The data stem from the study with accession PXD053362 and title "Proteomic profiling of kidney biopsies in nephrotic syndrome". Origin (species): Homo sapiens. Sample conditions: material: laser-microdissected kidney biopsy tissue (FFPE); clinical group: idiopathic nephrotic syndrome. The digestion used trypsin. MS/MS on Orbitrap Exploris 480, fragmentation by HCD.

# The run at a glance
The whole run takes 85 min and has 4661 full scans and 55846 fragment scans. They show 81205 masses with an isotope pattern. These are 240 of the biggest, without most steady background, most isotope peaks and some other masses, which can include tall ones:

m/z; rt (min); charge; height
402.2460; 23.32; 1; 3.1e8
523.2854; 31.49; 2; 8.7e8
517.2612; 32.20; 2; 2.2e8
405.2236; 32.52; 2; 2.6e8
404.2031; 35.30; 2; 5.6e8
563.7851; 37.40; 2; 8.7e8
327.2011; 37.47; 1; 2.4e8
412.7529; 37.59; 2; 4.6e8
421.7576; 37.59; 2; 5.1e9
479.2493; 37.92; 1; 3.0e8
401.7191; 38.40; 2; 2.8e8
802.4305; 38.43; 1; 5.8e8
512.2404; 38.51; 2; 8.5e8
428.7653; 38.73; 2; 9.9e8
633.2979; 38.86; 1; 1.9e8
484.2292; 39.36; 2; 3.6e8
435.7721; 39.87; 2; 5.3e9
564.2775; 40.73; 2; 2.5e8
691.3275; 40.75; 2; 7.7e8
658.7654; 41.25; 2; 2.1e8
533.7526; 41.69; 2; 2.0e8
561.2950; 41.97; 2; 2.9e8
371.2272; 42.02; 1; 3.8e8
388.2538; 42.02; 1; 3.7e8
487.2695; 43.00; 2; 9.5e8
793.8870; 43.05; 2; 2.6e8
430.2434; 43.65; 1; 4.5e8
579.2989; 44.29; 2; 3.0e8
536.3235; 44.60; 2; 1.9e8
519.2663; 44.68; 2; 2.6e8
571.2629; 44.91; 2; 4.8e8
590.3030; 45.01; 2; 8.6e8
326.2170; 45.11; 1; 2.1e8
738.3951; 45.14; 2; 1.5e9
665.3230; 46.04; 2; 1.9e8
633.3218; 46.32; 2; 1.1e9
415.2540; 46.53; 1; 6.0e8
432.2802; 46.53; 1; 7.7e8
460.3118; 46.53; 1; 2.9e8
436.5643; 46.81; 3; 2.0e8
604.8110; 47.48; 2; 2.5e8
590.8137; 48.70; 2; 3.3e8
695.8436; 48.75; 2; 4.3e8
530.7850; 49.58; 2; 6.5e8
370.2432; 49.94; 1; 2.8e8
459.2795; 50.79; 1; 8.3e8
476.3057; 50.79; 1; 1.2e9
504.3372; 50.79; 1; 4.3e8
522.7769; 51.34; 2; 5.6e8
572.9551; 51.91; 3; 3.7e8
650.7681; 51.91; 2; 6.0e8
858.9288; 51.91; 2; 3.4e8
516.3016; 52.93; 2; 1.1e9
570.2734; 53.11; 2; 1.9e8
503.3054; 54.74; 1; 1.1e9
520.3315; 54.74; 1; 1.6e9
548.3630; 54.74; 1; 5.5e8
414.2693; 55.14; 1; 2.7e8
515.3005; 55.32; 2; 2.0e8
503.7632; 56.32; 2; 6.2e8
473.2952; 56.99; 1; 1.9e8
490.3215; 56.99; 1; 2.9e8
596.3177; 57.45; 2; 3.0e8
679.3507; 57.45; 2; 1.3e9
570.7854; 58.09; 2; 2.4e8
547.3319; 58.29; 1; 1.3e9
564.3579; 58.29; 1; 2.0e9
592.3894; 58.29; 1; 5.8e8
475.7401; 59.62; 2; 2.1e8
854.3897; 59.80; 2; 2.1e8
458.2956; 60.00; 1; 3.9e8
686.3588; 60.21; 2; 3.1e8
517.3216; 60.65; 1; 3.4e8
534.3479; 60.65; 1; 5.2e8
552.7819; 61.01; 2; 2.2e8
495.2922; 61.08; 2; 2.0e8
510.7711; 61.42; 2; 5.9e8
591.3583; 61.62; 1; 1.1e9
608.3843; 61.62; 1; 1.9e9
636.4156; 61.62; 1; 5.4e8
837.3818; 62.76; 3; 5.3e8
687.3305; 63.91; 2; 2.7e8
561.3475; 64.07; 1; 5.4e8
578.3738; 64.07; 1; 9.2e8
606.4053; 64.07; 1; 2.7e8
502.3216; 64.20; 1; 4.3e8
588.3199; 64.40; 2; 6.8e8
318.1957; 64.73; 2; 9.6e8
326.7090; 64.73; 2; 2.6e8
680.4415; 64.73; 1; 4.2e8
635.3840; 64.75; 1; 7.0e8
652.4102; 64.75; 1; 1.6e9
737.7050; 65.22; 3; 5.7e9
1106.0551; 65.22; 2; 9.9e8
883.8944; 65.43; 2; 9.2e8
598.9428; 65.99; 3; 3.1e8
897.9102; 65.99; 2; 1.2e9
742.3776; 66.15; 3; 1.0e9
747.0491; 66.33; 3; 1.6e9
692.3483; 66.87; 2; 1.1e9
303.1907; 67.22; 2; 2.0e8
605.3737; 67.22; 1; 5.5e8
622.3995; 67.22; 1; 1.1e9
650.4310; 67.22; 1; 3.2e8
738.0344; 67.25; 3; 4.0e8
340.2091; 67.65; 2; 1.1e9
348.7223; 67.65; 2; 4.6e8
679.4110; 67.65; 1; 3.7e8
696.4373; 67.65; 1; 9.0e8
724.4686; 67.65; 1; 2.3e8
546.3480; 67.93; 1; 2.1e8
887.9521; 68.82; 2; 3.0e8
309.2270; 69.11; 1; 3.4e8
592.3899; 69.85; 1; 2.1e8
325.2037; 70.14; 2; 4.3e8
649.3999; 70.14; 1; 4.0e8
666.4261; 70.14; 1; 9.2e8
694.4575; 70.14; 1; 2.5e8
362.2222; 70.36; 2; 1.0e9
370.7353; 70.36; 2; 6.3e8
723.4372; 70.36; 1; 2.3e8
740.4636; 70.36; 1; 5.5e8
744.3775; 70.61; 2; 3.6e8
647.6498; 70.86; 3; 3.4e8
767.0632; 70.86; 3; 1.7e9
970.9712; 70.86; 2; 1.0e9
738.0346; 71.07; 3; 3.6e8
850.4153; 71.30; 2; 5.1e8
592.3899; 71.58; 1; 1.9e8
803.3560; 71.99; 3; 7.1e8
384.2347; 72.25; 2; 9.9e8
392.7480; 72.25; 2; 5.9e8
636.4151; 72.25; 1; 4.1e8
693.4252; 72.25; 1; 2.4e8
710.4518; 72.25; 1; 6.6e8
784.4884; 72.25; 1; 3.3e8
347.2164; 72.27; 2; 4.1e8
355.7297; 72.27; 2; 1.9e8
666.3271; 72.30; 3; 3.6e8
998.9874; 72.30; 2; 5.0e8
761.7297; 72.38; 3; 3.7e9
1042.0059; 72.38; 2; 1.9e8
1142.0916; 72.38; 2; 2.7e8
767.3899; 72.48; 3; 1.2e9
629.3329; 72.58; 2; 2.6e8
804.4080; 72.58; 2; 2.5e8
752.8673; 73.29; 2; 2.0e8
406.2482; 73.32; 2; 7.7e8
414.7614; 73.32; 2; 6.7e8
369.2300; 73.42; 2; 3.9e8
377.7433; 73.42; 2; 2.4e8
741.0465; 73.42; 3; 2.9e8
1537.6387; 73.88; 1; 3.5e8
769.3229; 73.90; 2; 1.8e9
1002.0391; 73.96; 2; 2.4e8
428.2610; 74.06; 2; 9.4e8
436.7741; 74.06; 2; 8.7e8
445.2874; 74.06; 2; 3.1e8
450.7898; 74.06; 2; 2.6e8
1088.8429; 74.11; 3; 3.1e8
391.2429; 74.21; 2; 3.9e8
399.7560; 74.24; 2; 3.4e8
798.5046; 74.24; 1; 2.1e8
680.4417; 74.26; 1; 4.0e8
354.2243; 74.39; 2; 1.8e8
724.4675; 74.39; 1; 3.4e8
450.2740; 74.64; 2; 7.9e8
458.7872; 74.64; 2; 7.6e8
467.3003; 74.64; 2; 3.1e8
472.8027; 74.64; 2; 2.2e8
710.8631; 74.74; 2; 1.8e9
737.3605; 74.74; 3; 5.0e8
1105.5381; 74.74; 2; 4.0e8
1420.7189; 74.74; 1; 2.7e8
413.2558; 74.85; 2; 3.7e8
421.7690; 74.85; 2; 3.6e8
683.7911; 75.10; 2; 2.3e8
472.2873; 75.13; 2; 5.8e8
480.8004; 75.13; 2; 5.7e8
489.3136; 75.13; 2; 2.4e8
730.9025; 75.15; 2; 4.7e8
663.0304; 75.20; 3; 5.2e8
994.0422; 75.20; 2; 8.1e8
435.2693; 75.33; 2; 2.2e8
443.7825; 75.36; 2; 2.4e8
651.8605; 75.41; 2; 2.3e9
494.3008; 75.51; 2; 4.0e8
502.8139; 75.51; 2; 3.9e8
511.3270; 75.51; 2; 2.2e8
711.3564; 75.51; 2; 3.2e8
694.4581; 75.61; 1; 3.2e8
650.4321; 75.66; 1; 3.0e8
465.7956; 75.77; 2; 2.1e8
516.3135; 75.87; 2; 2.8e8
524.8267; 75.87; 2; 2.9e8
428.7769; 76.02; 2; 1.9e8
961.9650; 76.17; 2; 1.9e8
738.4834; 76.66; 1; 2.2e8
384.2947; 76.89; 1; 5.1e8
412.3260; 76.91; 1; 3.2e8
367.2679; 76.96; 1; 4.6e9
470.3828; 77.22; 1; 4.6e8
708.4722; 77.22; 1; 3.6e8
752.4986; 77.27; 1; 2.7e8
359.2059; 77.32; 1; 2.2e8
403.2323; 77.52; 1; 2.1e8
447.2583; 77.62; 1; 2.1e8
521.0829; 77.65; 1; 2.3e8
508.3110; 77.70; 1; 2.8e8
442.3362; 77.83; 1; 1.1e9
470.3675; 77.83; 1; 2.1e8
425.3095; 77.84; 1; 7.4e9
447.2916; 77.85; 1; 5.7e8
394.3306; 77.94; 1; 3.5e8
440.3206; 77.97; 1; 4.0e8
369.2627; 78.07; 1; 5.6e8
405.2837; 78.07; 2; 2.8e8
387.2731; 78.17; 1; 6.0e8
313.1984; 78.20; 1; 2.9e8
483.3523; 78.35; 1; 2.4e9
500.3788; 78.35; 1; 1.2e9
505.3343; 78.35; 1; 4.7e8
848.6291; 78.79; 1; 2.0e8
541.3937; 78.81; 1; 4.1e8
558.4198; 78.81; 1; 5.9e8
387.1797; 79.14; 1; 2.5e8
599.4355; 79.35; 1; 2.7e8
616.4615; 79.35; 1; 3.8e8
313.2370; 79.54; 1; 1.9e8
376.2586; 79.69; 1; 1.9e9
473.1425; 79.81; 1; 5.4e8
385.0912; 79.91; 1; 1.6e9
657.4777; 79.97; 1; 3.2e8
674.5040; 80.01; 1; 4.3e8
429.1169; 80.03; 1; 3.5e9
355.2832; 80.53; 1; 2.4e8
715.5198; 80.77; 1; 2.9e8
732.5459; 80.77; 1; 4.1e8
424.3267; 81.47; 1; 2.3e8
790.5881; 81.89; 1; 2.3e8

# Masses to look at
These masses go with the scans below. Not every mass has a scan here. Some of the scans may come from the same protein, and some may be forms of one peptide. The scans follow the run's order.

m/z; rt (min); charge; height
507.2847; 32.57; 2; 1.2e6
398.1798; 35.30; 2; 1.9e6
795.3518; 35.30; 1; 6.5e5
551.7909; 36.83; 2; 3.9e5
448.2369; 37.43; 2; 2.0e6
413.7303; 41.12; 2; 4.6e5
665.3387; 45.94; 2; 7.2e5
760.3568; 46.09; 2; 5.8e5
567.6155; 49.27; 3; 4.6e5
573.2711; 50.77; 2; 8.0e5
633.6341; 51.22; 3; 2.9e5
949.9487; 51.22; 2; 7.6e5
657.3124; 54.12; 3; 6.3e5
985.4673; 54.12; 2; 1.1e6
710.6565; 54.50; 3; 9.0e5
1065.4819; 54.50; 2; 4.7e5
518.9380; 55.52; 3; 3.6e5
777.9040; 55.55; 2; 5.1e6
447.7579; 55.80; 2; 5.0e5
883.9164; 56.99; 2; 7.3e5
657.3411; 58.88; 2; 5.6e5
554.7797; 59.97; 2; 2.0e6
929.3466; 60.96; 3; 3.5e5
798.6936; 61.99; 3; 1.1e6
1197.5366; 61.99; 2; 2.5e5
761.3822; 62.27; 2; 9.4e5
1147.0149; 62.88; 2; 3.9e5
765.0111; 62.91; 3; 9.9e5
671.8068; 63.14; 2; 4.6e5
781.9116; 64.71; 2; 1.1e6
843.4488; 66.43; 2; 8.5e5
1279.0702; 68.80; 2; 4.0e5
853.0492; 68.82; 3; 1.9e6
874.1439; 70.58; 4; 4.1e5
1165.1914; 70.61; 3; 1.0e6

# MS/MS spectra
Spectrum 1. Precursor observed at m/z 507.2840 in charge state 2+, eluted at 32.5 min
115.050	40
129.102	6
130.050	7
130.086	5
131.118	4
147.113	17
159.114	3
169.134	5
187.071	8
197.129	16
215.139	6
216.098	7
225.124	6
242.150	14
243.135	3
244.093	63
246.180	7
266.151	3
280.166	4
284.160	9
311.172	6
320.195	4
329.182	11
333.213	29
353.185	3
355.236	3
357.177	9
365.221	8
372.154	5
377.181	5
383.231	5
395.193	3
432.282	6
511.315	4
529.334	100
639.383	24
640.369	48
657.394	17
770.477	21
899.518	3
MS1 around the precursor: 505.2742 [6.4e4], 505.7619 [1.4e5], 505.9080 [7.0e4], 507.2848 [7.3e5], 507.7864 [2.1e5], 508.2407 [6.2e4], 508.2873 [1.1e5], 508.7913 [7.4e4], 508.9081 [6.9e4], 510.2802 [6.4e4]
Annotated peaks:
  147.113 y1 +K
  246.180 y2 +V
  333.213 y3 +S
  432.282 y4 +V
  529.334 y5 +P
  657.394 y6 +Q
  770.477 y7 +I
  899.518 y8 +E
  115.050 b2 +GG
  244.093 b3 +E
  357.177 b4 +I
  129.102 y1-H2O
  130.086 y1-NH3
  639.383 y6-H2O
  640.369 y6-NH3
  320.195 y6-H2O(2+)
  216.098 a3
  329.182 a4
  169.134 int. PV-CO
  187.071 int. GE
  197.129 int. PV
  215.139 int. EI-CO
  225.124 int. EI-H2O
  242.150 int. IQ
  243.135 int. EI
  266.151 int. PVS-H2O
  284.160 int. PVS
  383.231 int. PVSV
Leading candidate: GGEIQPVSVK (very strong, 99%)

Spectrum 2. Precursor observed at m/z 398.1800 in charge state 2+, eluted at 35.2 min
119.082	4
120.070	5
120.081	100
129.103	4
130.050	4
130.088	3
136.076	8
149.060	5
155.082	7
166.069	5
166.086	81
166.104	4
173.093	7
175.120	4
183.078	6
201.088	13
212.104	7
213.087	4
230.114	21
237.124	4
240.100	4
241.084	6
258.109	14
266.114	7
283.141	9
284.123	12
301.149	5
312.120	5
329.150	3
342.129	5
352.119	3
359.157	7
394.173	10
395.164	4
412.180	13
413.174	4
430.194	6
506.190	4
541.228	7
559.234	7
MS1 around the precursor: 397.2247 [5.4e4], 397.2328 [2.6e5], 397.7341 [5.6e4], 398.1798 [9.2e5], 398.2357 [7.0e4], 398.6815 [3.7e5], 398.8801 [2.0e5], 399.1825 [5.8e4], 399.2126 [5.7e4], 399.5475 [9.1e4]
Annotated peaks:
  166.086 y1 +F
  237.124 y2 +A
  201.088 b2 +EA
  430.194 b4 +TQ
  559.234 b5 +E
  183.078 b2-H2O
  284.123 b3-H2O
  412.180 b4-H2O
  413.174 b4-NH3
  541.228 b5-H2O
  173.093 a2
  212.104 int. TQ-H2O
  230.114 int. TQ
  240.100 int. QE-H2O
  258.109 int. QE
  283.141 int. ATQ-H2O
  301.149 int. ATQ
  359.157 int. TQE
  120.081 imm. F
Leading candidate: EATQEAF (strong, 95%)

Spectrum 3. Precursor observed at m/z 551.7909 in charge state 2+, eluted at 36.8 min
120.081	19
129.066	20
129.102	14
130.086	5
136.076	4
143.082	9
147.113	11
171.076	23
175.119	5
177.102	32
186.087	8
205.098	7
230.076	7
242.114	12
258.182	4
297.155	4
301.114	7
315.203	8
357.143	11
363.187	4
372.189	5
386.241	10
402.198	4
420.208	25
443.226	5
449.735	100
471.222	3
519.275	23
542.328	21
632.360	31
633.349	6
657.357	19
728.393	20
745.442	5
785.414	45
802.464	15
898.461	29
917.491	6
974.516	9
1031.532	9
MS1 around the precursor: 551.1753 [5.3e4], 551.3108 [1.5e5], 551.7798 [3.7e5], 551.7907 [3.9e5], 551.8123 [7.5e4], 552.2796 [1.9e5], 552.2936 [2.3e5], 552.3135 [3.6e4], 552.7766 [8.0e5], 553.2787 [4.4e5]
Annotated peaks:
  147.113 y1 +K
  519.275 y5
  802.464 y8 +LAV
  917.491 y9 +D
  974.516 y10 +G
  186.087 b2 +QG
  301.114 b3 +D
  129.102 y1-H2O
  130.086 y1-NH3
Leading candidate: QGDLAVSGDIK (strong, 90%)

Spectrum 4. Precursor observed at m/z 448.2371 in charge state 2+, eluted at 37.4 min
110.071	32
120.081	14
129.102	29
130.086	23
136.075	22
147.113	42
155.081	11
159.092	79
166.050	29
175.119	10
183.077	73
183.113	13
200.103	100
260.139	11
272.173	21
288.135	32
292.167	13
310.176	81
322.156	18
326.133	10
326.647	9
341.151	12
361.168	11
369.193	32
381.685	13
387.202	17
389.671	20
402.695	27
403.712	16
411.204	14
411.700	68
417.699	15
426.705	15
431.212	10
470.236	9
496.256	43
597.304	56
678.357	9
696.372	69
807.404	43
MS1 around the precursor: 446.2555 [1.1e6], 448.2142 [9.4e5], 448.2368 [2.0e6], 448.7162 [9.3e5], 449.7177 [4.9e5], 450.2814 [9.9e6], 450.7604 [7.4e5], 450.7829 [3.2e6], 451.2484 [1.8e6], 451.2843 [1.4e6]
Annotated peaks:
  147.113 y1 +K
  310.176 y2 +Y
  496.256 y3 +W
  597.304 y4 +T
  696.372 y5 +V
  200.103 b2 +AQ
  129.102 y1-H2O
  130.086 y1-NH3
  292.167 y2-H2O
  678.357 y5-H2O
  807.404 y6-NH3
  403.712 y6-H2O(2+)
  183.077 b2-NH3
  260.139 int. TW-CO
  288.135 int. TW
  369.193 int. VTW-H2O
  387.202 int. VTW
  136.075 imm. Y
  159.092 imm. W
Leading candidate: AQVTWYK (very strong, 99%)

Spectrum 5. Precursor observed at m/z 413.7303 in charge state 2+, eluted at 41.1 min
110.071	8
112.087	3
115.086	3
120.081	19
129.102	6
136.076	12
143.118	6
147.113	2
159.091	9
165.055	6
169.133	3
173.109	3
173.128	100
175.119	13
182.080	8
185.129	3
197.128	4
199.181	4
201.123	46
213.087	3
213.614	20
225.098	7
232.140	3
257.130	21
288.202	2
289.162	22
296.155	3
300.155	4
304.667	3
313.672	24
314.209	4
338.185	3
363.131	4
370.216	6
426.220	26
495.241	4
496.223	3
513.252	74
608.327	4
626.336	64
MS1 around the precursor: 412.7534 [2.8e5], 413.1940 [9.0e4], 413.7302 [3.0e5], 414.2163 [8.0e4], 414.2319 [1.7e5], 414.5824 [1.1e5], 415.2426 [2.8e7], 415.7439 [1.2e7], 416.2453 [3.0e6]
Annotated peaks:
  175.119 y1 +R
  232.140 y2 +G
  289.162 y3 +G
  426.220 y4 +H
  213.614 y4(2+)
  513.252 y5 +S
  257.130 y5(2+)
  626.336 y6 +L
  313.672 y6(2+)
  370.216 y7(2+) +L
  201.123 b2 +SL
  314.209 b3 +L
  495.241 y5-H2O
  496.223 y5-NH3
  608.327 y6-H2O
  304.667 y6-H2O(2+)
  173.128 a2
  225.098 int. SH
  338.185 int. LSH
  110.071 imm. H
  112.087 imm. R-NH3
Leading candidate: SLLSHGGR (very strong, 99%)

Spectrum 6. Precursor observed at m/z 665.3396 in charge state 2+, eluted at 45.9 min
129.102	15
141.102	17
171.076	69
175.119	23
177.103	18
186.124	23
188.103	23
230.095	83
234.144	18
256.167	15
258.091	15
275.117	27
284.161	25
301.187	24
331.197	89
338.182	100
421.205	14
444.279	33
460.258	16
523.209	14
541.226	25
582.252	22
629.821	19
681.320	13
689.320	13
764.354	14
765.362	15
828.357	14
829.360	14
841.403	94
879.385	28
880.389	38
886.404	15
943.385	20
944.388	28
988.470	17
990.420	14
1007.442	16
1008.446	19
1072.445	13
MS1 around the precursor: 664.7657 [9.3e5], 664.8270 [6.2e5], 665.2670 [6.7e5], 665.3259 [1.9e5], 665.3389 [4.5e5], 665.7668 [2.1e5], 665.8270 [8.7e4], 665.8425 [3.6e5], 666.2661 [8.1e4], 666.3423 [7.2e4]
Annotated peaks:
  234.144 y2 +SK
  331.197 y3 +P
  444.279 y4 +L
  629.821 y11(2+)
  886.404 b8
  129.102 y1-H2O
  141.102 a2
Leading candidate: APDM(+15.99)DQLVLPSK (strong, 90%)

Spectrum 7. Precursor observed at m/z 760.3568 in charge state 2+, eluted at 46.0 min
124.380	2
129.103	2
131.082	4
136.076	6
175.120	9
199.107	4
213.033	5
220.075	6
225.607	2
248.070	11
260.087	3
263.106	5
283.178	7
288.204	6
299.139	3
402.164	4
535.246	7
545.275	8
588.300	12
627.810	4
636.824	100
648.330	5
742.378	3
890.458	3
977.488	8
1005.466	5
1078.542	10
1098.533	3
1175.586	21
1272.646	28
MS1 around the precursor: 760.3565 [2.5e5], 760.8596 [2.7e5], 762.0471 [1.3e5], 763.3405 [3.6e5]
Annotated peaks:
  175.120 y1 +R
  535.246 y5
  648.330 y6 +L
  890.458 y8 +EL
  977.488 y9 +S
  1078.542 y10 +T
  1175.586 y11 +P
  588.300 y11(2+)
  1272.646 y12 +P
  636.824 y12(2+)
  248.070 b2 +SC(+57.02)
  220.075 a2
  199.107 int. PT
Leading candidate: SC(+57.02)PPTSELLGTSDR (very strong, 99%)

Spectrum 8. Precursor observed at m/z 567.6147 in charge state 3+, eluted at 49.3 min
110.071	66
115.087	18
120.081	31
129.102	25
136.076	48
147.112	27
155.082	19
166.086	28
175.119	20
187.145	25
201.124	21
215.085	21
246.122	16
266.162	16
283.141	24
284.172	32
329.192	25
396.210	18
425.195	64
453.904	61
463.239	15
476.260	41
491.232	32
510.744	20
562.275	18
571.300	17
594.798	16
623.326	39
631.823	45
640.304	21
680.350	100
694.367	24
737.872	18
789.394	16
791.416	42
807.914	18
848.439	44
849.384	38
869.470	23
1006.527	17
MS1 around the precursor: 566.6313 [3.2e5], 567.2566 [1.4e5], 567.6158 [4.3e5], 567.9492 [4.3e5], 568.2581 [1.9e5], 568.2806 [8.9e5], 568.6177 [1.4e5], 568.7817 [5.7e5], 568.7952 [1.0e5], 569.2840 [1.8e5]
Annotated peaks: no ion series assigned
Leading candidate: no peptide assigned

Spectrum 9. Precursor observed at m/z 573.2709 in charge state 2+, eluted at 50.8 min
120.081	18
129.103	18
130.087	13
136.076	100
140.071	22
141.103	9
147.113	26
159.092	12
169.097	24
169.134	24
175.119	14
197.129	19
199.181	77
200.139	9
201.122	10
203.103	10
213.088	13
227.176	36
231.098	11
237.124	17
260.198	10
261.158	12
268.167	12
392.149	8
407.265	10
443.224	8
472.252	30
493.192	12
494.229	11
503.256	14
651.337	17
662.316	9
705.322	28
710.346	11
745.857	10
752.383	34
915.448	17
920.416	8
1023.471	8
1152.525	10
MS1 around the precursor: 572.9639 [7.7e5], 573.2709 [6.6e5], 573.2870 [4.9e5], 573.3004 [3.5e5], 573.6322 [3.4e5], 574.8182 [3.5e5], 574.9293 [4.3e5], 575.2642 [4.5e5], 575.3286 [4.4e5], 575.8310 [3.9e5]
Annotated peaks:
  147.113 y1 +K
  260.198 y2 +I
  407.265 y3 +F
  651.337 y5 +ED
  752.383 y6 +T
  915.448 y7 +Y
  231.098 b2 +ET
  129.103 y1-H2O
  130.087 y1-NH3
  213.088 b2-H2O
  203.103 a2
  392.149 int. EDF
  493.192 int. TEDF
  120.081 imm. F
  136.076 imm. Y
Leading candidate: ETYTEDFIK (very strong, 99%)

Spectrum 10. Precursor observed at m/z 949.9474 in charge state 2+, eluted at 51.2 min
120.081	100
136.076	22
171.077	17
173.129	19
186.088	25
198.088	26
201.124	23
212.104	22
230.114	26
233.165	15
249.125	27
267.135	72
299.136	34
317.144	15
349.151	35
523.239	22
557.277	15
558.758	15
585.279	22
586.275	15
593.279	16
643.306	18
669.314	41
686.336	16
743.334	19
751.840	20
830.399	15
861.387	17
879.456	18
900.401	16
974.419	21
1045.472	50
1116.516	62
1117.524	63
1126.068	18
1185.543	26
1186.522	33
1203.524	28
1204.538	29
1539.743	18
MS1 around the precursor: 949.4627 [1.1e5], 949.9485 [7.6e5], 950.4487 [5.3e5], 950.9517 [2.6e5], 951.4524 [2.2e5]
Annotated peaks:
  267.135 y2 +FT
  186.088 b2 +GQ
  349.151 b3 +Y
  585.279 b5 +VH
  686.336 b6 +T
  1045.472 b11
  523.239 b11(2+)
  1116.516 b12 +A
  558.758 b12(2+)
  249.125 y2-H2O
  1185.543 b13-H2O
  1186.522 b13-NH3
  751.840 b16-NH3(2+)
  173.129 int. SL-CO
  201.124 int. SL
  212.104 int. TQ-H2O
  230.114 int. TQ
  299.136 int. STQ-H2O
  317.144 int. STQ
  120.081 imm. F
  136.076 imm. Y
  1117.524 b12 isotope
Leading candidate: GQYVHTGSSGAASTQSLFT (very strong, 99%)

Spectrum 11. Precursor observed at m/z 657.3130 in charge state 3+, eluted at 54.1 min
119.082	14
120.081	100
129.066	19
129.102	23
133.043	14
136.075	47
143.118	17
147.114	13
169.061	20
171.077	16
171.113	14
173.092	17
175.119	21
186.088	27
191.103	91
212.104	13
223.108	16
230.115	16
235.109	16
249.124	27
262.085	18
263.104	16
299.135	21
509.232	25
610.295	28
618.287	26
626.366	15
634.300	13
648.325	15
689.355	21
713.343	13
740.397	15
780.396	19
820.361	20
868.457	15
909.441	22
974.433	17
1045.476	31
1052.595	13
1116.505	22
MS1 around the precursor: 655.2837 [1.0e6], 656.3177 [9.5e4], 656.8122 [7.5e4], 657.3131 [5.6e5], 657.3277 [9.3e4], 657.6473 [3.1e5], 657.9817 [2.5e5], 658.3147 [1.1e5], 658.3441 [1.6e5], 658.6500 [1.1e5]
Relative to scan 10, this peptide measures about 71.04 Da heavier. The peaks in common include that scan's b2, b11 and b12.
Annotated peaks:
  191.103 y2 +TA
  186.088 b2 +GQ
  974.433 b10
  1045.476 b11 +A
  1116.505 b12 +A
  173.092 y2-H2O
  169.061 b2-NH3
  129.066 int. GA
  212.104 int. TQ-H2O
  230.115 int. TQ
  249.124 int. FT
  120.081 imm. F
  136.075 imm. Y
Leading candidate: GQYVHTGSSGAASTQSLFTA (strong, 90%)

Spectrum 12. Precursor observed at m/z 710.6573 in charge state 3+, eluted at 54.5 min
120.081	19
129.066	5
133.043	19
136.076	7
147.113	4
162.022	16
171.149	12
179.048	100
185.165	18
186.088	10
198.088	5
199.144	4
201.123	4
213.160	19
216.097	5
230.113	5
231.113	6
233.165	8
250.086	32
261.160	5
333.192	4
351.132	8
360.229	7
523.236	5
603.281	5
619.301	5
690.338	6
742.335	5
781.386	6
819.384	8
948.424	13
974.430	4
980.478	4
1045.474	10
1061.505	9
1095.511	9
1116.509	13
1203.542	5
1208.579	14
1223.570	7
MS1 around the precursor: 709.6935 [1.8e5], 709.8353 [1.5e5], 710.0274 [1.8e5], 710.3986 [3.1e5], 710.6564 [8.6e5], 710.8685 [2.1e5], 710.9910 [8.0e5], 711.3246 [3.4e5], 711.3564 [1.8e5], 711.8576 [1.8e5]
Relative to scan 11, the neutral mass is about 160.03 Da heavier. The peaks in common include that scan's b2, b10, b11 and b12. Shifted by that mass: that scan's y2 to 351.132 (y3 here).
Annotated peaks:
  179.048 y1 +C(+57.02)
  250.086 y2 +A
  351.132 y3 +T
  186.088 b2 +GQ
  974.430 b10
  1045.474 b11 +A
  523.236 b11(2+)
  1116.509 b12 +A
  1203.542 b13 +S
  129.066 int. GA
  198.088 int. QS-H2O
  201.123 int. SL
  216.097 int. QS
  230.113 int. TQ
  233.165 int. LF-CO
  261.160 int. LF
  120.081 imm. F
  133.043 imm. C(cam)
  136.076 imm. Y
Leading candidate: GQYVHTGSSGAASTQSLFTAC(+57.02) (strong, 90%)

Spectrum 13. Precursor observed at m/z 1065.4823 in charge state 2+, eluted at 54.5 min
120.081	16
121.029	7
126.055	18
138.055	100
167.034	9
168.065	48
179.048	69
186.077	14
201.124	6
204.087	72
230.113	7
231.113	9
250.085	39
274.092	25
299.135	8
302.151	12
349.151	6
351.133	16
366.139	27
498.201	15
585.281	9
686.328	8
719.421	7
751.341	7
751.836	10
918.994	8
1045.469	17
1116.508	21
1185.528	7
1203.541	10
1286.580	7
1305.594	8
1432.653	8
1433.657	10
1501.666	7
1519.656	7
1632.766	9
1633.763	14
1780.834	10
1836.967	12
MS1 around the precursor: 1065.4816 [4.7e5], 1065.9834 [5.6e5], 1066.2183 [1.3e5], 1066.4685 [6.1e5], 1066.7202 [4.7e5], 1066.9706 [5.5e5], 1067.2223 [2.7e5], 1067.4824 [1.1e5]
Same neutral mass as scan 12, in a different charge state and at about the same time. The peaks in common include that scan's b11, b12, b13, y1, y2 and y3.
Annotated peaks:
  179.048 y1 +C(+57.02)
  250.085 y2 +A
  351.133 y3 +T
  498.201 y4 +F
  349.151 b3 +GQY
  585.281 b5 +VH
  686.328 b6 +T
  1045.469 b11
  1116.508 b12 +A
  1203.541 b13 +S
  1432.653 b15 +TQ
  1632.766 b17 +SL
  1185.528 b13-H2O
  1286.580 b14-H2O
  1501.666 b16-H2O
  751.341 b16-H2O(2+)
  751.836 b16-NH3(2+)
  230.113 int. AAS
  120.081 imm. F
  1433.657 b15 isotope
  1633.763 b17 isotope
Leading candidate: GQYVHTGSSGAASTQSLFTAC(+57.02) (very strong, 99%)

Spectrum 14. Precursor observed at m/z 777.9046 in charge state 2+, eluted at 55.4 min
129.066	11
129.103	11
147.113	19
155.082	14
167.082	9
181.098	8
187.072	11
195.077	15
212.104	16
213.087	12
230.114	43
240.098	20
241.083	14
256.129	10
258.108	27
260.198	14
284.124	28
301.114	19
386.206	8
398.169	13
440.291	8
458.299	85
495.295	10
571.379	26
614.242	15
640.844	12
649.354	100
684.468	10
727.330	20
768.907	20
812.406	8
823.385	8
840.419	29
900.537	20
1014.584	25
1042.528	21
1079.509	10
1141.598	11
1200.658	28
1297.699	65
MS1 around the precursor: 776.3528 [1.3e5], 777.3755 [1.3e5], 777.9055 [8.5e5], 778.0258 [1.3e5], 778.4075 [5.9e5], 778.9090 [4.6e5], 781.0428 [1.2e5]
Annotated peaks:
  147.113 y1 +K
  260.198 y2 +L
  458.299 y4 +PT
  571.379 y5 +L
  684.468 y6 +I
  900.537 y8 +SE
  1014.584 y9 +N
  1200.658 y11 +GE
  1297.699 y12 +P
  649.354 y12(2+)
  258.108 b2 +QE
  129.103 y1-H2O
  440.291 y4-H2O
  640.844 y12-NH3(2+)
  240.098 b2-H2O
  241.083 b2-NH3
  1079.509 b10-H2O
  230.114 a2
  768.907 prec-H2O(2+)
  155.082 int. PG
  187.072 int. GE
  284.124 int. EPG
  301.114 int. GEN
  398.169 int. PGEN
  614.242 int. PGENSE
Leading candidate: QEPGENSEILPTLK (very strong, 99%)

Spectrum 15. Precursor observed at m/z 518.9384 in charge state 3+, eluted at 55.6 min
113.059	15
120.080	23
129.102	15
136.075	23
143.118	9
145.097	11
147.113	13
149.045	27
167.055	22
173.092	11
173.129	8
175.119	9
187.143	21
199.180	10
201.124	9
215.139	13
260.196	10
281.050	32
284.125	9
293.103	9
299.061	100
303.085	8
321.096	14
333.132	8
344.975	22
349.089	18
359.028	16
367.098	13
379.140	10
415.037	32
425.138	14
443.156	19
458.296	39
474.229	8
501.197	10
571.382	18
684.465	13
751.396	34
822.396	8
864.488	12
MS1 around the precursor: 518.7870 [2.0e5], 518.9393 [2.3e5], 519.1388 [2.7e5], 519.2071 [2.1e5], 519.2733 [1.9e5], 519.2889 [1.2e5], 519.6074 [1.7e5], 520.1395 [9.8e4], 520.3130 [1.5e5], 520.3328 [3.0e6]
The same neutral mass as scan 14, at another charge and at about the same time. The peaks in common include that scan's y1, y2, y4, y5 and y6.
Annotated peaks:
  147.113 y1 +K
  260.196 y2 +L
  458.296 y4 +PT
  571.382 y5 +L
  684.465 y6 +I
  129.102 y1-H2O
Leading candidate: QEPGENSEILPTLK (strong, 90%)

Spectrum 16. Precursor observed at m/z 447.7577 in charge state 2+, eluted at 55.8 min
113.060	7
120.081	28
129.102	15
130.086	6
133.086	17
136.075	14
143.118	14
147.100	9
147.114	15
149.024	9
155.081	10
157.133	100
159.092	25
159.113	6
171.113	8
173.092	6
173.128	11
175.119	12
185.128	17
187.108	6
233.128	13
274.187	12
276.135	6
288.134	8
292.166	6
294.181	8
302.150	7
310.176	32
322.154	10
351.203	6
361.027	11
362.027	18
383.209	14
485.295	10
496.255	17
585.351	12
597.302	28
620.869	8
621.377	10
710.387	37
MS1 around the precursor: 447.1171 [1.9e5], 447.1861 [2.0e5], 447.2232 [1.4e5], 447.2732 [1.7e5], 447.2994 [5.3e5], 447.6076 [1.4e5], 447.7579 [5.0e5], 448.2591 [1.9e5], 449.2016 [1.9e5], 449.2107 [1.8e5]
Annotated peaks:
  147.114 y1 +K
  310.176 y2 +Y
  496.255 y3 +W
  597.302 y4 +T
  710.387 y5 +I
  185.128 b2 +AI
  129.102 y1-H2O
  130.086 y1-NH3
  292.166 y2-H2O
  157.133 a2
  288.134 int. TW
  136.075 imm. Y
  159.092 imm. W
Leading candidate: AIITWYK (very strong, 99%)

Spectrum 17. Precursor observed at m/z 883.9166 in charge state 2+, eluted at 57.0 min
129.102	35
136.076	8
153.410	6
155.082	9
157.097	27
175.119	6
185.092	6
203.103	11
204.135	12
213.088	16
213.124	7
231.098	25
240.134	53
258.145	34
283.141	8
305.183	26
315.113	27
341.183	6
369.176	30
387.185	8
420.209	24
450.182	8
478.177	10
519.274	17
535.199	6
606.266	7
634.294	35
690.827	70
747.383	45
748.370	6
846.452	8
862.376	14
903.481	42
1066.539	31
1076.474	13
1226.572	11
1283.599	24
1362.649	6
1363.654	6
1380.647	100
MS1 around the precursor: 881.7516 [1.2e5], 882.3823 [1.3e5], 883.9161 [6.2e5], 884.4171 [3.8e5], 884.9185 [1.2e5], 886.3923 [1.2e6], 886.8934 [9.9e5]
Annotated peaks:
  204.135 y2 +GK
  305.183 y3 +T
  420.209 y4 +D
  519.274 y5 +V
  634.294 y6 +D
  747.383 y7 +I
  846.452 y8 +V
  903.481 y9 +G
  1066.539 y10 +Y
  1226.572 y11 +C(+57.02)
  1283.599 y12 +G
  1380.647 y13 +P
  690.827 y13(2+)
  157.097 b2 +GV
  258.145 b3 +T
  387.185 b4 +E
  1362.649 y13-H2O
  240.134 b3-H2O
  369.176 b4-H2O
  129.102 a2
  155.082 int. PG
  203.103 int. TE-CO
  213.088 int. TE-H2O
  231.098 int. TE
  315.113 int. PGC(+57.02)
  478.177 int. PGC(+57.02)Y
  535.199 int. PGC(+57.02)YG
  136.076 imm. Y
  1363.654 y13-H2O isotope
Leading candidate: GVTEPGC(+57.02)YGVIDVDTGK (very strong, 99%)

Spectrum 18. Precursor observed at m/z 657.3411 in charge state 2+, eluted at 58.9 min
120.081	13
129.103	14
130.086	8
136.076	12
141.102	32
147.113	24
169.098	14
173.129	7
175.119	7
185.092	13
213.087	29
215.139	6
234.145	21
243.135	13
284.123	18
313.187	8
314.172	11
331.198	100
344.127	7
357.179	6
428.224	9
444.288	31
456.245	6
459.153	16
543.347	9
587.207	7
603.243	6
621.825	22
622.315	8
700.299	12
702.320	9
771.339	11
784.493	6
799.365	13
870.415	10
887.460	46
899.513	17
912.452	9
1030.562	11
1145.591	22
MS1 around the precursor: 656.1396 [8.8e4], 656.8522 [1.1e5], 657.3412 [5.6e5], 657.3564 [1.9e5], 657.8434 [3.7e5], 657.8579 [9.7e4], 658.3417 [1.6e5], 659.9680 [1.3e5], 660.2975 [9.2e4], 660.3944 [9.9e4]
Compared with scan 6, this peptide measures about 16.00 Da lighter. Shared peaks include that scan's y2, y3 and y4. Moved by the same mass, divided by the ion's charge: scan 6's b8 to 870.415, y11(2+) to 621.825.
Annotated peaks:
  147.113 y1 +K
  234.145 y2 +S
  331.198 y3 +P
  444.288 y4 +L
  543.347 y5 +V
  784.493 y7 +QL
  899.513 y8 +D
  1030.562 y9 +M
  1145.591 y10 +D
  621.825 y11(2+) +P
  169.098 b2 +AP
  284.123 b3 +D
  771.339 b7
  870.415 b8 +V
  129.103 y1-H2O
  130.086 y1-NH3
  313.187 y3-H2O
  314.172 y3-NH3
  141.102 a2
  185.092 int. PS
  213.087 int. PD
  344.127 int. PDM
  357.179 int. DQL
  456.245 int. DQLV
  459.153 int. PDMD
  700.299 int. PDMDQL
Leading candidate: APDMDQLVLPSK (very strong, 99%)

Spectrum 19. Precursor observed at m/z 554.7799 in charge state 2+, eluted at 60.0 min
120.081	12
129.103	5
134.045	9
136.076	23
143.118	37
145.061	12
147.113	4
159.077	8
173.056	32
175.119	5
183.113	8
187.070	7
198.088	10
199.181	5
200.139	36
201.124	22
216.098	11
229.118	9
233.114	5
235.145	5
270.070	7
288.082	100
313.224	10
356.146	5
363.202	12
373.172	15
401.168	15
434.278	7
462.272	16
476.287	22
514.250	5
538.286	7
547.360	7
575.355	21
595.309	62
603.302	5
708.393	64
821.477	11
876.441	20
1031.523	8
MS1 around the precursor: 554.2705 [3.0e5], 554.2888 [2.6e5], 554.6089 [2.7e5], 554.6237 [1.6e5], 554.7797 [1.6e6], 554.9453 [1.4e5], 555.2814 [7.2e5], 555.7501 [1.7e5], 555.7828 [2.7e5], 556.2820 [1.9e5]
Annotated peaks:
  134.045 y1 +D
  233.114 y2 +V
  538.286 y4 +K(+14.02)Y
  595.309 y5 +G
  708.393 y6 +L
  821.477 y7 +I
  173.056 b2 +DG
  288.082 b3 +D
  401.168 b4 +I
  514.250 b5 +L
  876.441 b8 +GK(+14.02)Y
  270.070 b3-H2O
  145.061 a2
  373.172 a4
  200.139 int. GK(+14.02)
  201.124 int. DI-CO
  229.118 int. DI
  313.224 int. LGK(+14.02)
  363.202 int. GK(+14.02)Y
  462.272 int. GK(+14.02)YV
  476.287 int. LGK(+14.02)Y
  136.076 imm. Y
Leading candidate: DGDILGK(+14.02)YVD (strong, 85%)

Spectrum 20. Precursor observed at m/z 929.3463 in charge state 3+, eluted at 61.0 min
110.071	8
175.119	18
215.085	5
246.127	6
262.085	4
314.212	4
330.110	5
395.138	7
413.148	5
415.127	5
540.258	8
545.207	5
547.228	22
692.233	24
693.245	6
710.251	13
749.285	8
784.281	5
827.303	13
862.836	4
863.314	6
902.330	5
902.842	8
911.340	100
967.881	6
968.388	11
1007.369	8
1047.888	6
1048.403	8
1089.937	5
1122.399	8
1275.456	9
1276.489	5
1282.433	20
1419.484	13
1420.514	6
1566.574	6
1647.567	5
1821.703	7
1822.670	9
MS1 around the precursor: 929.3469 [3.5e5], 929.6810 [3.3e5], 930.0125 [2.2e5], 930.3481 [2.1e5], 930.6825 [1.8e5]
Annotated peaks:
  175.119 y1 +R
  547.228 y4 +C(+57.02)PD
  749.285 y6 +SD
  1007.369 y8 +EE
  1122.399 y9 +D
  1282.433 y10 +C(+57.02)
  1419.484 y11 +H
  710.251 y11(2+)
  1566.574 y12 +F
  827.303 y13(2+) +S
  1821.703 y15 +PA
  911.340 y15(2+)
  967.881 y16(2+) +I
  1047.888 y17(2+) +C(+57.02)
  330.110 b3 +C(+39.99)VS
  545.207 b5 +TN
  692.233 b6 +M(+15.99)
  902.330 y15-H2O(2+)
  902.842 y15-NH3(2+)
  413.148 b4-H2O
  215.085 a2
  262.085 int. NM(+15.99)
  540.258 int. PASFH
  110.071 imm. H
  968.388 y16(2+) isotope
Leading candidate: C(+39.99)VSTNM(+15.99)C(+57.02)IPASFHC(+57.02)DEESDC(+57.02)PDR (moderate, 70%)

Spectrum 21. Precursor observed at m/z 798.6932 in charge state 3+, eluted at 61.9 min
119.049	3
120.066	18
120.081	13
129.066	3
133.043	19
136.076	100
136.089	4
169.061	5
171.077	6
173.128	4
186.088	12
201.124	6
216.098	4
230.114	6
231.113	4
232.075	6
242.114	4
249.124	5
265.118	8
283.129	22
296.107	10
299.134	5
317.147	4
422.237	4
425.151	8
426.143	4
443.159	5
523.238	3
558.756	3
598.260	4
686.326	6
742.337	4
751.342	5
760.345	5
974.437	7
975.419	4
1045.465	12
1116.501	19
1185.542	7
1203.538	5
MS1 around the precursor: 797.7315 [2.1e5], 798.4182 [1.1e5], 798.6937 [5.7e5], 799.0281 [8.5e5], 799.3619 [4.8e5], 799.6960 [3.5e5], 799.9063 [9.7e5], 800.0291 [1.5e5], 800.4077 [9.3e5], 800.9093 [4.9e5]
Against scan 12, this peptide measures about 264.11 Da heavier. Shared peaks include scan 12's b2, b10, b11, b11(2+), b12 and b13. Shifted by that mass: that scan's y1 to 443.159 (y3 here).
Annotated peaks:
  120.066 y1 +T
  283.129 y2 +Y
  443.159 y3 +C(+57.02)
  186.088 b2 +GQ
  686.326 b6
  974.437 b10
  1045.465 b11 +A
  523.238 b11(2+)
  1116.501 b12 +A
  558.756 b12(2+)
  1203.538 b13 +S
  760.345 b16(2+) +TQS
  265.118 y2-H2O
  425.151 y3-H2O
  169.061 b2-NH3
  751.342 b16-H2O(2+)
  129.066 int. GA
  173.128 int. SL-CO
  201.124 int. SL
  216.098 int. QS
  230.114 int. TQ
  231.113 int. FT-H2O
  232.075 int. AC(+57.02)
  249.124 int. FT
  299.134 int. STQ-H2O
  317.147 int. STQ
  120.081 imm. F
  133.043 imm. C(cam)
  136.076 imm. Y
Leading candidate: GQYVHTGSSGAASTQSLFTAC(+57.02)YT (strong, 90%)

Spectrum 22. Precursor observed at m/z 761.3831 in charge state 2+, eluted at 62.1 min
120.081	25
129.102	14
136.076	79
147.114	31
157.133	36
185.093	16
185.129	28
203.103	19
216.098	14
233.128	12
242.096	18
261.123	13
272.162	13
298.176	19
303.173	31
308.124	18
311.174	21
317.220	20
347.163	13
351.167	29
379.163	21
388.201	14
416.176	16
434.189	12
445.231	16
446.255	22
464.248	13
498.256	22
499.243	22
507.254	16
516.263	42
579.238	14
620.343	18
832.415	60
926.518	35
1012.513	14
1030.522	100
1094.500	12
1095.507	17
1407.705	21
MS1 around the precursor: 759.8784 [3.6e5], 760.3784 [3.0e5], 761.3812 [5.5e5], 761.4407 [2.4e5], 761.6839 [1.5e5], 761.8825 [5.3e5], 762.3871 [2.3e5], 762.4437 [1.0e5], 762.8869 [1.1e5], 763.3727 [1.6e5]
Annotated peaks:
  147.114 y1 +K
  507.254 y4 +SWS
  620.343 y5 +I
  832.415 y7 +PD
  1030.522 y9 +PT
  185.129 b2 +IA
  272.162 b3 +S
  129.102 y1-H2O
  1012.513 y9-H2O
  311.174 b4-H2O
  157.133 a2
  216.098 int. ASG
  233.128 int. YP-CO
  261.123 int. YP
  308.124 int. SGY
  379.163 int. ASGY
  136.076 imm. Y
Leading candidate: IASGYPTPDISWSK (very strong, 99%)

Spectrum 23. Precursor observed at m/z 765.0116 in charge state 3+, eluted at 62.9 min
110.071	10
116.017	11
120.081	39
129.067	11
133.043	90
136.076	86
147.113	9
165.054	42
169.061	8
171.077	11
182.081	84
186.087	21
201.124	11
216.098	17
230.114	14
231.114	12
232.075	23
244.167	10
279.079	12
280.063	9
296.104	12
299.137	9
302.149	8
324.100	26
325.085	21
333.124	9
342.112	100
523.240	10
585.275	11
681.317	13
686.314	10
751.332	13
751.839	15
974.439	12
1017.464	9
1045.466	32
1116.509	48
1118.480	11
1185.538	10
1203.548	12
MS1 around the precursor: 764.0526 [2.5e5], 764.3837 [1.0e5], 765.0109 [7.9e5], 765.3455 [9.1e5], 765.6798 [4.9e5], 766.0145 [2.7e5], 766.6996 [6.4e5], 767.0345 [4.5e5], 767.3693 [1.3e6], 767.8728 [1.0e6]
Compared with scan 21, the neutral mass is about 101.04 Da lighter. Shared peaks include that scan's b2, b6, b10, b11, b11(2+), b12 and b13. Moved by the same mass: that scan's y2 to 182.081 (y1 here), y3 to 342.112 (y2 here).
Annotated peaks:
  182.081 y1 +Y
  342.112 y2 +C(+57.02)
  1118.480 y21(2+)
  186.087 b2 +GQ
  585.275 b5 +YVH
  686.314 b6 +T
  974.439 b10
  1045.466 b11 +A
  523.240 b11(2+)
  1116.509 b12 +A
  1203.548 b13 +S
  324.100 y2-H2O
  169.061 b2-NH3
  1185.538 b13-H2O
  751.332 b16-H2O(2+)
  751.839 b16-NH3(2+)
  129.067 int. GA
  201.124 int. SL
  216.098 int. QS
  230.114 int. TQ
  232.075 int. AC(+57.02)
  333.124 int. TAC(+57.02)
  110.071 imm. H
  120.081 imm. F
  133.043 imm. C(cam)
  136.076 imm. Y
Leading candidate: GQYVHTGSSGAASTQSLFTAC(+57.02)Y (strong, 90%)

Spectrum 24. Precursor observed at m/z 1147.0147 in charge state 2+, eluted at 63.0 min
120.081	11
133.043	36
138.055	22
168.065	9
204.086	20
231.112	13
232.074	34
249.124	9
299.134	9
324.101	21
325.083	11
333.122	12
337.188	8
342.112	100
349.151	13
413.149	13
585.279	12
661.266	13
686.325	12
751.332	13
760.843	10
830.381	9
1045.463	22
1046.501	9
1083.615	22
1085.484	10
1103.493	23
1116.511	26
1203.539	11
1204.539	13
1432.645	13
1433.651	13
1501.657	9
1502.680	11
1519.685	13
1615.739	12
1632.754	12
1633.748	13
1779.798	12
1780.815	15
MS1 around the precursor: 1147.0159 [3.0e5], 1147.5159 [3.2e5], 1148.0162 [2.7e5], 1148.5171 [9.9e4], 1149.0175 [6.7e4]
The same neutral mass as scan 23, at another charge and at about the same time. The peaks in common include that scan's b5, b6, b11, b12, b13 and y2.
Annotated peaks:
  342.112 y2 +C(+57.02)Y
  413.149 y3 +A
  661.266 y5 +FT
  349.151 b3 +GQY
  585.279 b5 +VH
  686.325 b6 +T
  830.381 b8 +GS
  1045.463 b11 +SGA
  1116.511 b12 +A
  1203.539 b13 +S
  1432.645 b15 +TQ
  1519.685 b16 +S
  1632.754 b17 +L
  324.101 y2-H2O
  1501.657 b16-H2O
  751.332 b16-H2O(2+)
  1615.739 b17-NH3
  231.112 int. FT-H2O
  232.074 int. AC(+57.02)
  249.124 int. FT
  333.122 int. TAC(+57.02)
  120.081 imm. F
  133.043 imm. C(cam)
  1204.539 b13 isotope
  1433.651 b15 isotope
  1633.748 b17 isotope
Leading candidate: GQYVHTGSSGAASTQSLFTAC(+57.02)Y (very strong, 99%)

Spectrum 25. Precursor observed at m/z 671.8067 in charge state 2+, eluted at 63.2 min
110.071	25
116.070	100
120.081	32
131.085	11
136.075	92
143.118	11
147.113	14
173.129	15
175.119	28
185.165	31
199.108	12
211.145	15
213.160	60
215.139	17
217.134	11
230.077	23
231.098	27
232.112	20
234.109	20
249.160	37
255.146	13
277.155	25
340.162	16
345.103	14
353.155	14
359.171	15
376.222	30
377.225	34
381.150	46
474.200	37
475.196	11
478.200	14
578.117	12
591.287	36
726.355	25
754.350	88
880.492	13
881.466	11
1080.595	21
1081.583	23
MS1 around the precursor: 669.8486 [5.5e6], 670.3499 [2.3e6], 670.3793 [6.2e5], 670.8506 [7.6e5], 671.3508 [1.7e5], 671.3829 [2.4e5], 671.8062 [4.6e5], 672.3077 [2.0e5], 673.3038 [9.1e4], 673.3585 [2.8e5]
Annotated peaks:
  116.070 y1 +P
  231.098 y2 +D
  381.150 b4
  478.200 b5 +P
  591.287 b6 +L
  754.350 b7 +Y
  474.200 y4-H2O
  353.155 a4
  726.355 a7
  211.145 int. PL
  230.077 int. ND
  249.160 int. LY-CO
  277.155 int. LY
  359.171 int. PFN
  110.071 imm. H
  120.081 imm. F
  136.075 imm. Y
Leading candidate: DAGHPLYPFNDP (very strong, 99%)

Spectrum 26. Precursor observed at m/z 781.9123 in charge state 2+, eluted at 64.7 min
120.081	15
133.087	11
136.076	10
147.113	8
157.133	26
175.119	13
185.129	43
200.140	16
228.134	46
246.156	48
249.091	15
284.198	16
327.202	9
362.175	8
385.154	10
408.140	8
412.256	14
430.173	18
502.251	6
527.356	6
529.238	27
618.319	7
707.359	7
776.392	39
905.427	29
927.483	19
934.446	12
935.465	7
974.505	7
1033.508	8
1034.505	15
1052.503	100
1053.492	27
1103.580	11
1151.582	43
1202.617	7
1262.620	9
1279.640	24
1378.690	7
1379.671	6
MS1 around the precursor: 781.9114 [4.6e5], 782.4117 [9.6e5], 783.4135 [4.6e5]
Annotated peaks:
  175.119 y1 +R
  246.156 y2 +A
  618.319 y6
  776.392 y8 +GT
  905.427 y9 +E
  1052.503 y10 +F
  1151.582 y11 +V
  1279.640 y12 +Q
  1378.690 y13 +V
  185.129 b2 +AI
  284.198 b3 +V
  412.256 b4 +Q
  1034.505 y10-H2O
  1262.620 y12-NH3
  927.483 b9-H2O
  157.133 a2
  200.140 int. VQ-CO
  228.134 int. VQ
  327.202 int. VQV
  120.081 imm. F
Leading candidate: AIVQVFEGTSGIDAR (very strong, 99%)

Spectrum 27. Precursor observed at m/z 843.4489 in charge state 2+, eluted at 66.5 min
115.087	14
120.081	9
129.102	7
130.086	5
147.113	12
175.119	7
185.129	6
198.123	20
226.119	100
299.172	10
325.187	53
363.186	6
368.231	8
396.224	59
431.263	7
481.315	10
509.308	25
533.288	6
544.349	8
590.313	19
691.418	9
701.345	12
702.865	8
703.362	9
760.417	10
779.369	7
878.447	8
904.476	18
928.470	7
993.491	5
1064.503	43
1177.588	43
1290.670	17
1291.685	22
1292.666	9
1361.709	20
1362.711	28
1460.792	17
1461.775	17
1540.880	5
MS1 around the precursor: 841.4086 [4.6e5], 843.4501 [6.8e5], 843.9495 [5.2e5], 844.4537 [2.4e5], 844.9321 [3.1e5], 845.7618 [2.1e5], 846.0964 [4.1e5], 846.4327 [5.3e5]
Annotated peaks:
  147.113 y1 +K
  363.186 y3 +TD
  533.288 y5 +GL
  590.313 y6 +G
  760.417 y8 +GL
  904.476 y10 +GS
  1064.503 y11 +C(+57.02)
  1177.588 y12 +I
  1290.670 y13 +I
  1361.709 y14 +A
  226.119 b2 +PQ
  325.187 b3 +V
  396.224 b4 +A
  509.308 b5 +I
  129.102 y1-H2O
  130.086 y1-NH3
  198.123 a2
  368.231 a4
  481.315 a5
  185.129 int. AI
  299.172 int. QVA
  1291.685 y13 isotope
  1362.711 y14 isotope
Leading candidate: PQVAIIC(+57.02)GSGLGGLTDK (very strong, 99%)

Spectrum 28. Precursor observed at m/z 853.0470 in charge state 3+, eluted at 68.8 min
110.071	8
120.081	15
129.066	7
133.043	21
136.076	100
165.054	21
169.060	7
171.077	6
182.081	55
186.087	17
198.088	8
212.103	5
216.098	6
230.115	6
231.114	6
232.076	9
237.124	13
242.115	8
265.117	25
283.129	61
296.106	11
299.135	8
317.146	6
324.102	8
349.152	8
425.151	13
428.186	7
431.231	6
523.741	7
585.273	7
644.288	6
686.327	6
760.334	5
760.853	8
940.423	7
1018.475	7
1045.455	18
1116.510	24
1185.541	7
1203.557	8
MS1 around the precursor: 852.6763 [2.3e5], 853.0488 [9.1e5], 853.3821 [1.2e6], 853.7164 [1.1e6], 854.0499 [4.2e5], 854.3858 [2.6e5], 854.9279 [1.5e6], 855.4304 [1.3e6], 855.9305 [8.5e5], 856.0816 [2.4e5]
Compared with scan 21, this peptide measures about 163.06 Da heavier. The peaks in common include that scan's b2, b6, b11, b12, b13 and b16(2+). Moved by the same mass: scan 21's y1 to 283.129 (y2 here).
Annotated peaks:
  182.081 y1 +Y
  283.129 y2 +T
  186.087 b2 +GQ
  349.152 b3 +Y
  585.273 b5 +VH
  686.327 b6 +T
  1045.455 b11
  1116.510 b12 +A
  1203.557 b13 +S
  760.334 b16(2+) +TQS
  265.117 y2-H2O
  428.186 y3-H2O
  169.060 b2-NH3
  1185.541 b13-H2O
  644.288 b14-NH3(2+)
  129.066 int. GA
  198.088 int. QS-H2O
  212.103 int. TQ-H2O
  216.098 int. QS
  230.115 int. TQ
  232.076 int. AC(+57.02)
  296.106 int. C(+57.02)Y-CO
  299.135 int. STQ-H2O
  317.146 int. STQ
  324.102 int. C(+57.02)Y
  425.151 int. C(+57.02)YT
  110.071 imm. H
  120.081 imm. F
  133.043 imm. C(cam)
  136.076 imm. Y
Leading candidate: GQYVHTGSSGAASTQSLFTAC(+57.02)YTY (strong, 90%)

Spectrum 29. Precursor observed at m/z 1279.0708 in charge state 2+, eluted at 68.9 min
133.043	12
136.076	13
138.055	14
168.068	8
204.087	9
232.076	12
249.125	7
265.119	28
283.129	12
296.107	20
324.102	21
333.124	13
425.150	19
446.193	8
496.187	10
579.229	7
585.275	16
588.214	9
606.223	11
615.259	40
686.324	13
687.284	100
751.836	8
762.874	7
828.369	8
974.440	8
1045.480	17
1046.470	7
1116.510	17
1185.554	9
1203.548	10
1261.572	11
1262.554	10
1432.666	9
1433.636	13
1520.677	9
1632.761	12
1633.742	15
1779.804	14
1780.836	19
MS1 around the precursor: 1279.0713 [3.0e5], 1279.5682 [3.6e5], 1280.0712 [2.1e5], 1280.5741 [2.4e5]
Same neutral mass as scan 28, at another charge and at about the same time. The peaks in common include that scan's b5, b6, b12, b13 and y2.
Annotated peaks:
  283.129 y2 +TY
  446.193 y3 +Y
  606.223 y4 +C(+57.02)
  585.275 b5
  686.324 b6 +T
  974.440 b10
  1045.480 b11 +A
  1116.510 b12 +A
  1203.548 b13 +S
  1432.666 b15 +TQ
  1632.761 b17 +SL
  1779.804 b18 +F
  265.119 y2-H2O
  588.214 y4-H2O
  1046.470 y20-H2O(2+)
  751.836 b16-NH3(2+)
  333.124 int. TAC(+57.02)
  425.150 int. C(+57.02)YT
  496.187 int. TAC(+57.02)Y
  133.043 imm. C(cam)
  136.076 imm. Y
Leading candidate: GQYVHTGSSGAASTQSLFTAC(+57.02)YTY (very strong, 99%)

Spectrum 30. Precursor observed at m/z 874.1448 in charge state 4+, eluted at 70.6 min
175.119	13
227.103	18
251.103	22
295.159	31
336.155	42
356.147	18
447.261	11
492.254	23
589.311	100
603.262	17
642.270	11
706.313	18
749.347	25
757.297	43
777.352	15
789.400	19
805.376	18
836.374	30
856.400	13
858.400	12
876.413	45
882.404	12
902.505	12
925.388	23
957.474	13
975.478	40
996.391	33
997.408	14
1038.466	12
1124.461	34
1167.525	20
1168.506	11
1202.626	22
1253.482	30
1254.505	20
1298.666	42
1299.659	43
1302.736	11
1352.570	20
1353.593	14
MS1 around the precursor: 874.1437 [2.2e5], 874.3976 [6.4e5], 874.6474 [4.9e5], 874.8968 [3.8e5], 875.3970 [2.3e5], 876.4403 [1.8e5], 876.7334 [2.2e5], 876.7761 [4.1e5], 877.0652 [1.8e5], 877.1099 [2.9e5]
Annotated peaks:
  175.119 y1 +R
  492.254 y4 +PGY
  589.311 y5 +P
  295.159 y5(2+)
  749.347 y6 +C(+57.02)
  836.374 y7 +S
  996.391 y8 +C(+57.02)
  1124.461 y9 +Q
  1253.482 y10 +E
  1352.570 y11 +V
  706.313 b7
  805.376 b8 +V
  876.413 b9 +A
  975.478 b10 +V
  858.400 b9-H2O
  957.474 b10-H2O
  227.103 int. PE
  356.147 int. PEE
  642.270 int. PEETGQ
Leading candidate: VSGISM(+15.99)DVAVPEETGQDPALEVEQC(+57.02)SC(+57.02)PPGYR (strong, 90%)

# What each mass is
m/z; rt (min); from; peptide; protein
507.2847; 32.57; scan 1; GGEIQPVSVK; HSPE1
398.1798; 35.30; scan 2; EATQEAF; ALDOB
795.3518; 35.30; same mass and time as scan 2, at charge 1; EATQEAF; ALDOB
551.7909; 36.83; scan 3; QGDLAVSGDIK; AHNAK
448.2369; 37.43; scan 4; AQVTWYK; HSPG2
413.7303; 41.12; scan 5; SLLSHGGR; CRYZ
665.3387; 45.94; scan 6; APDM(+15.99)DQLVLPSK; MTARC2
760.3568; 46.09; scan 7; SC(+57.02)PPTSELLGTSDR; GPX3
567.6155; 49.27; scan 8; unassigned; -
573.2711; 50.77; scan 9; ETYTEDFIK; MRPS9
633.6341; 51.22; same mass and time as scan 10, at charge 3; GQYVHTGSSGAASTQSLFT; ALDOB
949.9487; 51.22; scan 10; GQYVHTGSSGAASTQSLFT; ALDOB
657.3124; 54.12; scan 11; GQYVHTGSSGAASTQSLFTA; ALDOB
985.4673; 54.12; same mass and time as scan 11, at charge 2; GQYVHTGSSGAASTQSLFTA; ALDOB
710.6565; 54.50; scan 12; GQYVHTGSSGAASTQSLFTAC(+57.02); ALDOB
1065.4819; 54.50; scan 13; GQYVHTGSSGAASTQSLFTAC(+57.02); ALDOB
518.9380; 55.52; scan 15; QEPGENSEILPTLK; GPX3
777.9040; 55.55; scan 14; QEPGENSEILPTLK; GPX3
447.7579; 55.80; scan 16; AIITWYK; HSPG2
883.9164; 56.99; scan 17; GVTEPGC(+57.02)YGVIDVDTGK; PEPD
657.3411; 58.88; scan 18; APDMDQLVLPSK; MTARC2
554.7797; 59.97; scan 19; DGDILGK(+14.02)YVD; HSPE1
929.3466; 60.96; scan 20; C(+39.99)VSTNM(+15.99)C(+57.02)IPASFHC(+57.02)DEESDC(+57.02)PDR (uncertain); HSPG2, if the peptide is right
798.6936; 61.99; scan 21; GQYVHTGSSGAASTQSLFTAC(+57.02)YT; ALDOB
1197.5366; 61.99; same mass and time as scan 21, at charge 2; GQYVHTGSSGAASTQSLFTAC(+57.02)YT; ALDOB
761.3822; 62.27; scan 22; IASGYPTPDISWSK; HSPG2
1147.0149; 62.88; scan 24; GQYVHTGSSGAASTQSLFTAC(+57.02)Y; ALDOB
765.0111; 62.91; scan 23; GQYVHTGSSGAASTQSLFTAC(+57.02)Y; ALDOB
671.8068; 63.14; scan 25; DAGHPLYPFNDP; AKR1A1
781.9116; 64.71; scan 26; AIVQVFEGTSGIDAR; ATP6V1B1
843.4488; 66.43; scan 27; PQVAIIC(+57.02)GSGLGGLTDK; PNP
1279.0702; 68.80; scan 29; GQYVHTGSSGAASTQSLFTAC(+57.02)YTY; ALDOB
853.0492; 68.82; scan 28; GQYVHTGSSGAASTQSLFTAC(+57.02)YTY; ALDOB
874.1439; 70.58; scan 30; VSGISM(+15.99)DVAVPEETGQDPALEVEQC(+57.02)SC(+57.02)PPGYR; HSPG2
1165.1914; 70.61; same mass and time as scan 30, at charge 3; VSGISM(+15.99)DVAVPEETGQDPALEVEQC(+57.02)SC(+57.02)PPGYR; HSPG2

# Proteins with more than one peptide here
- Scans 1 and 19: 2 peptides of 10 kDa heat shock protein, mitochondrial (HSPE1, P61604). These scans cover residues 57-66 and 93-102 of its 102 residues.
- Scans 2, 10, 11, 12, 13, 21, 23, 24, 28 and 29: 7 peptides of Fructose-bisphosphate aldolase B (ALDOB, P05062). These scans cover residues 322-328 and 341-364 of its 364 residues.
- Scans 4, 16, 22 and 30: 4 peptides of Basement membrane-specific heparan sulfate proteoglycan core protein (HSPG2, P98160). These scans cover residues 1102-1133, 2274-2280, 2659-2665 and 3597-3610 of its 4391 residues. Scan 20 may belong here too.
- Scans 7, 14 and 15: 2 peptides of Glutathione peroxidase 3 (GPX3, P22352). These scans cover residues 107-120 and 155-168 of its 226 residues.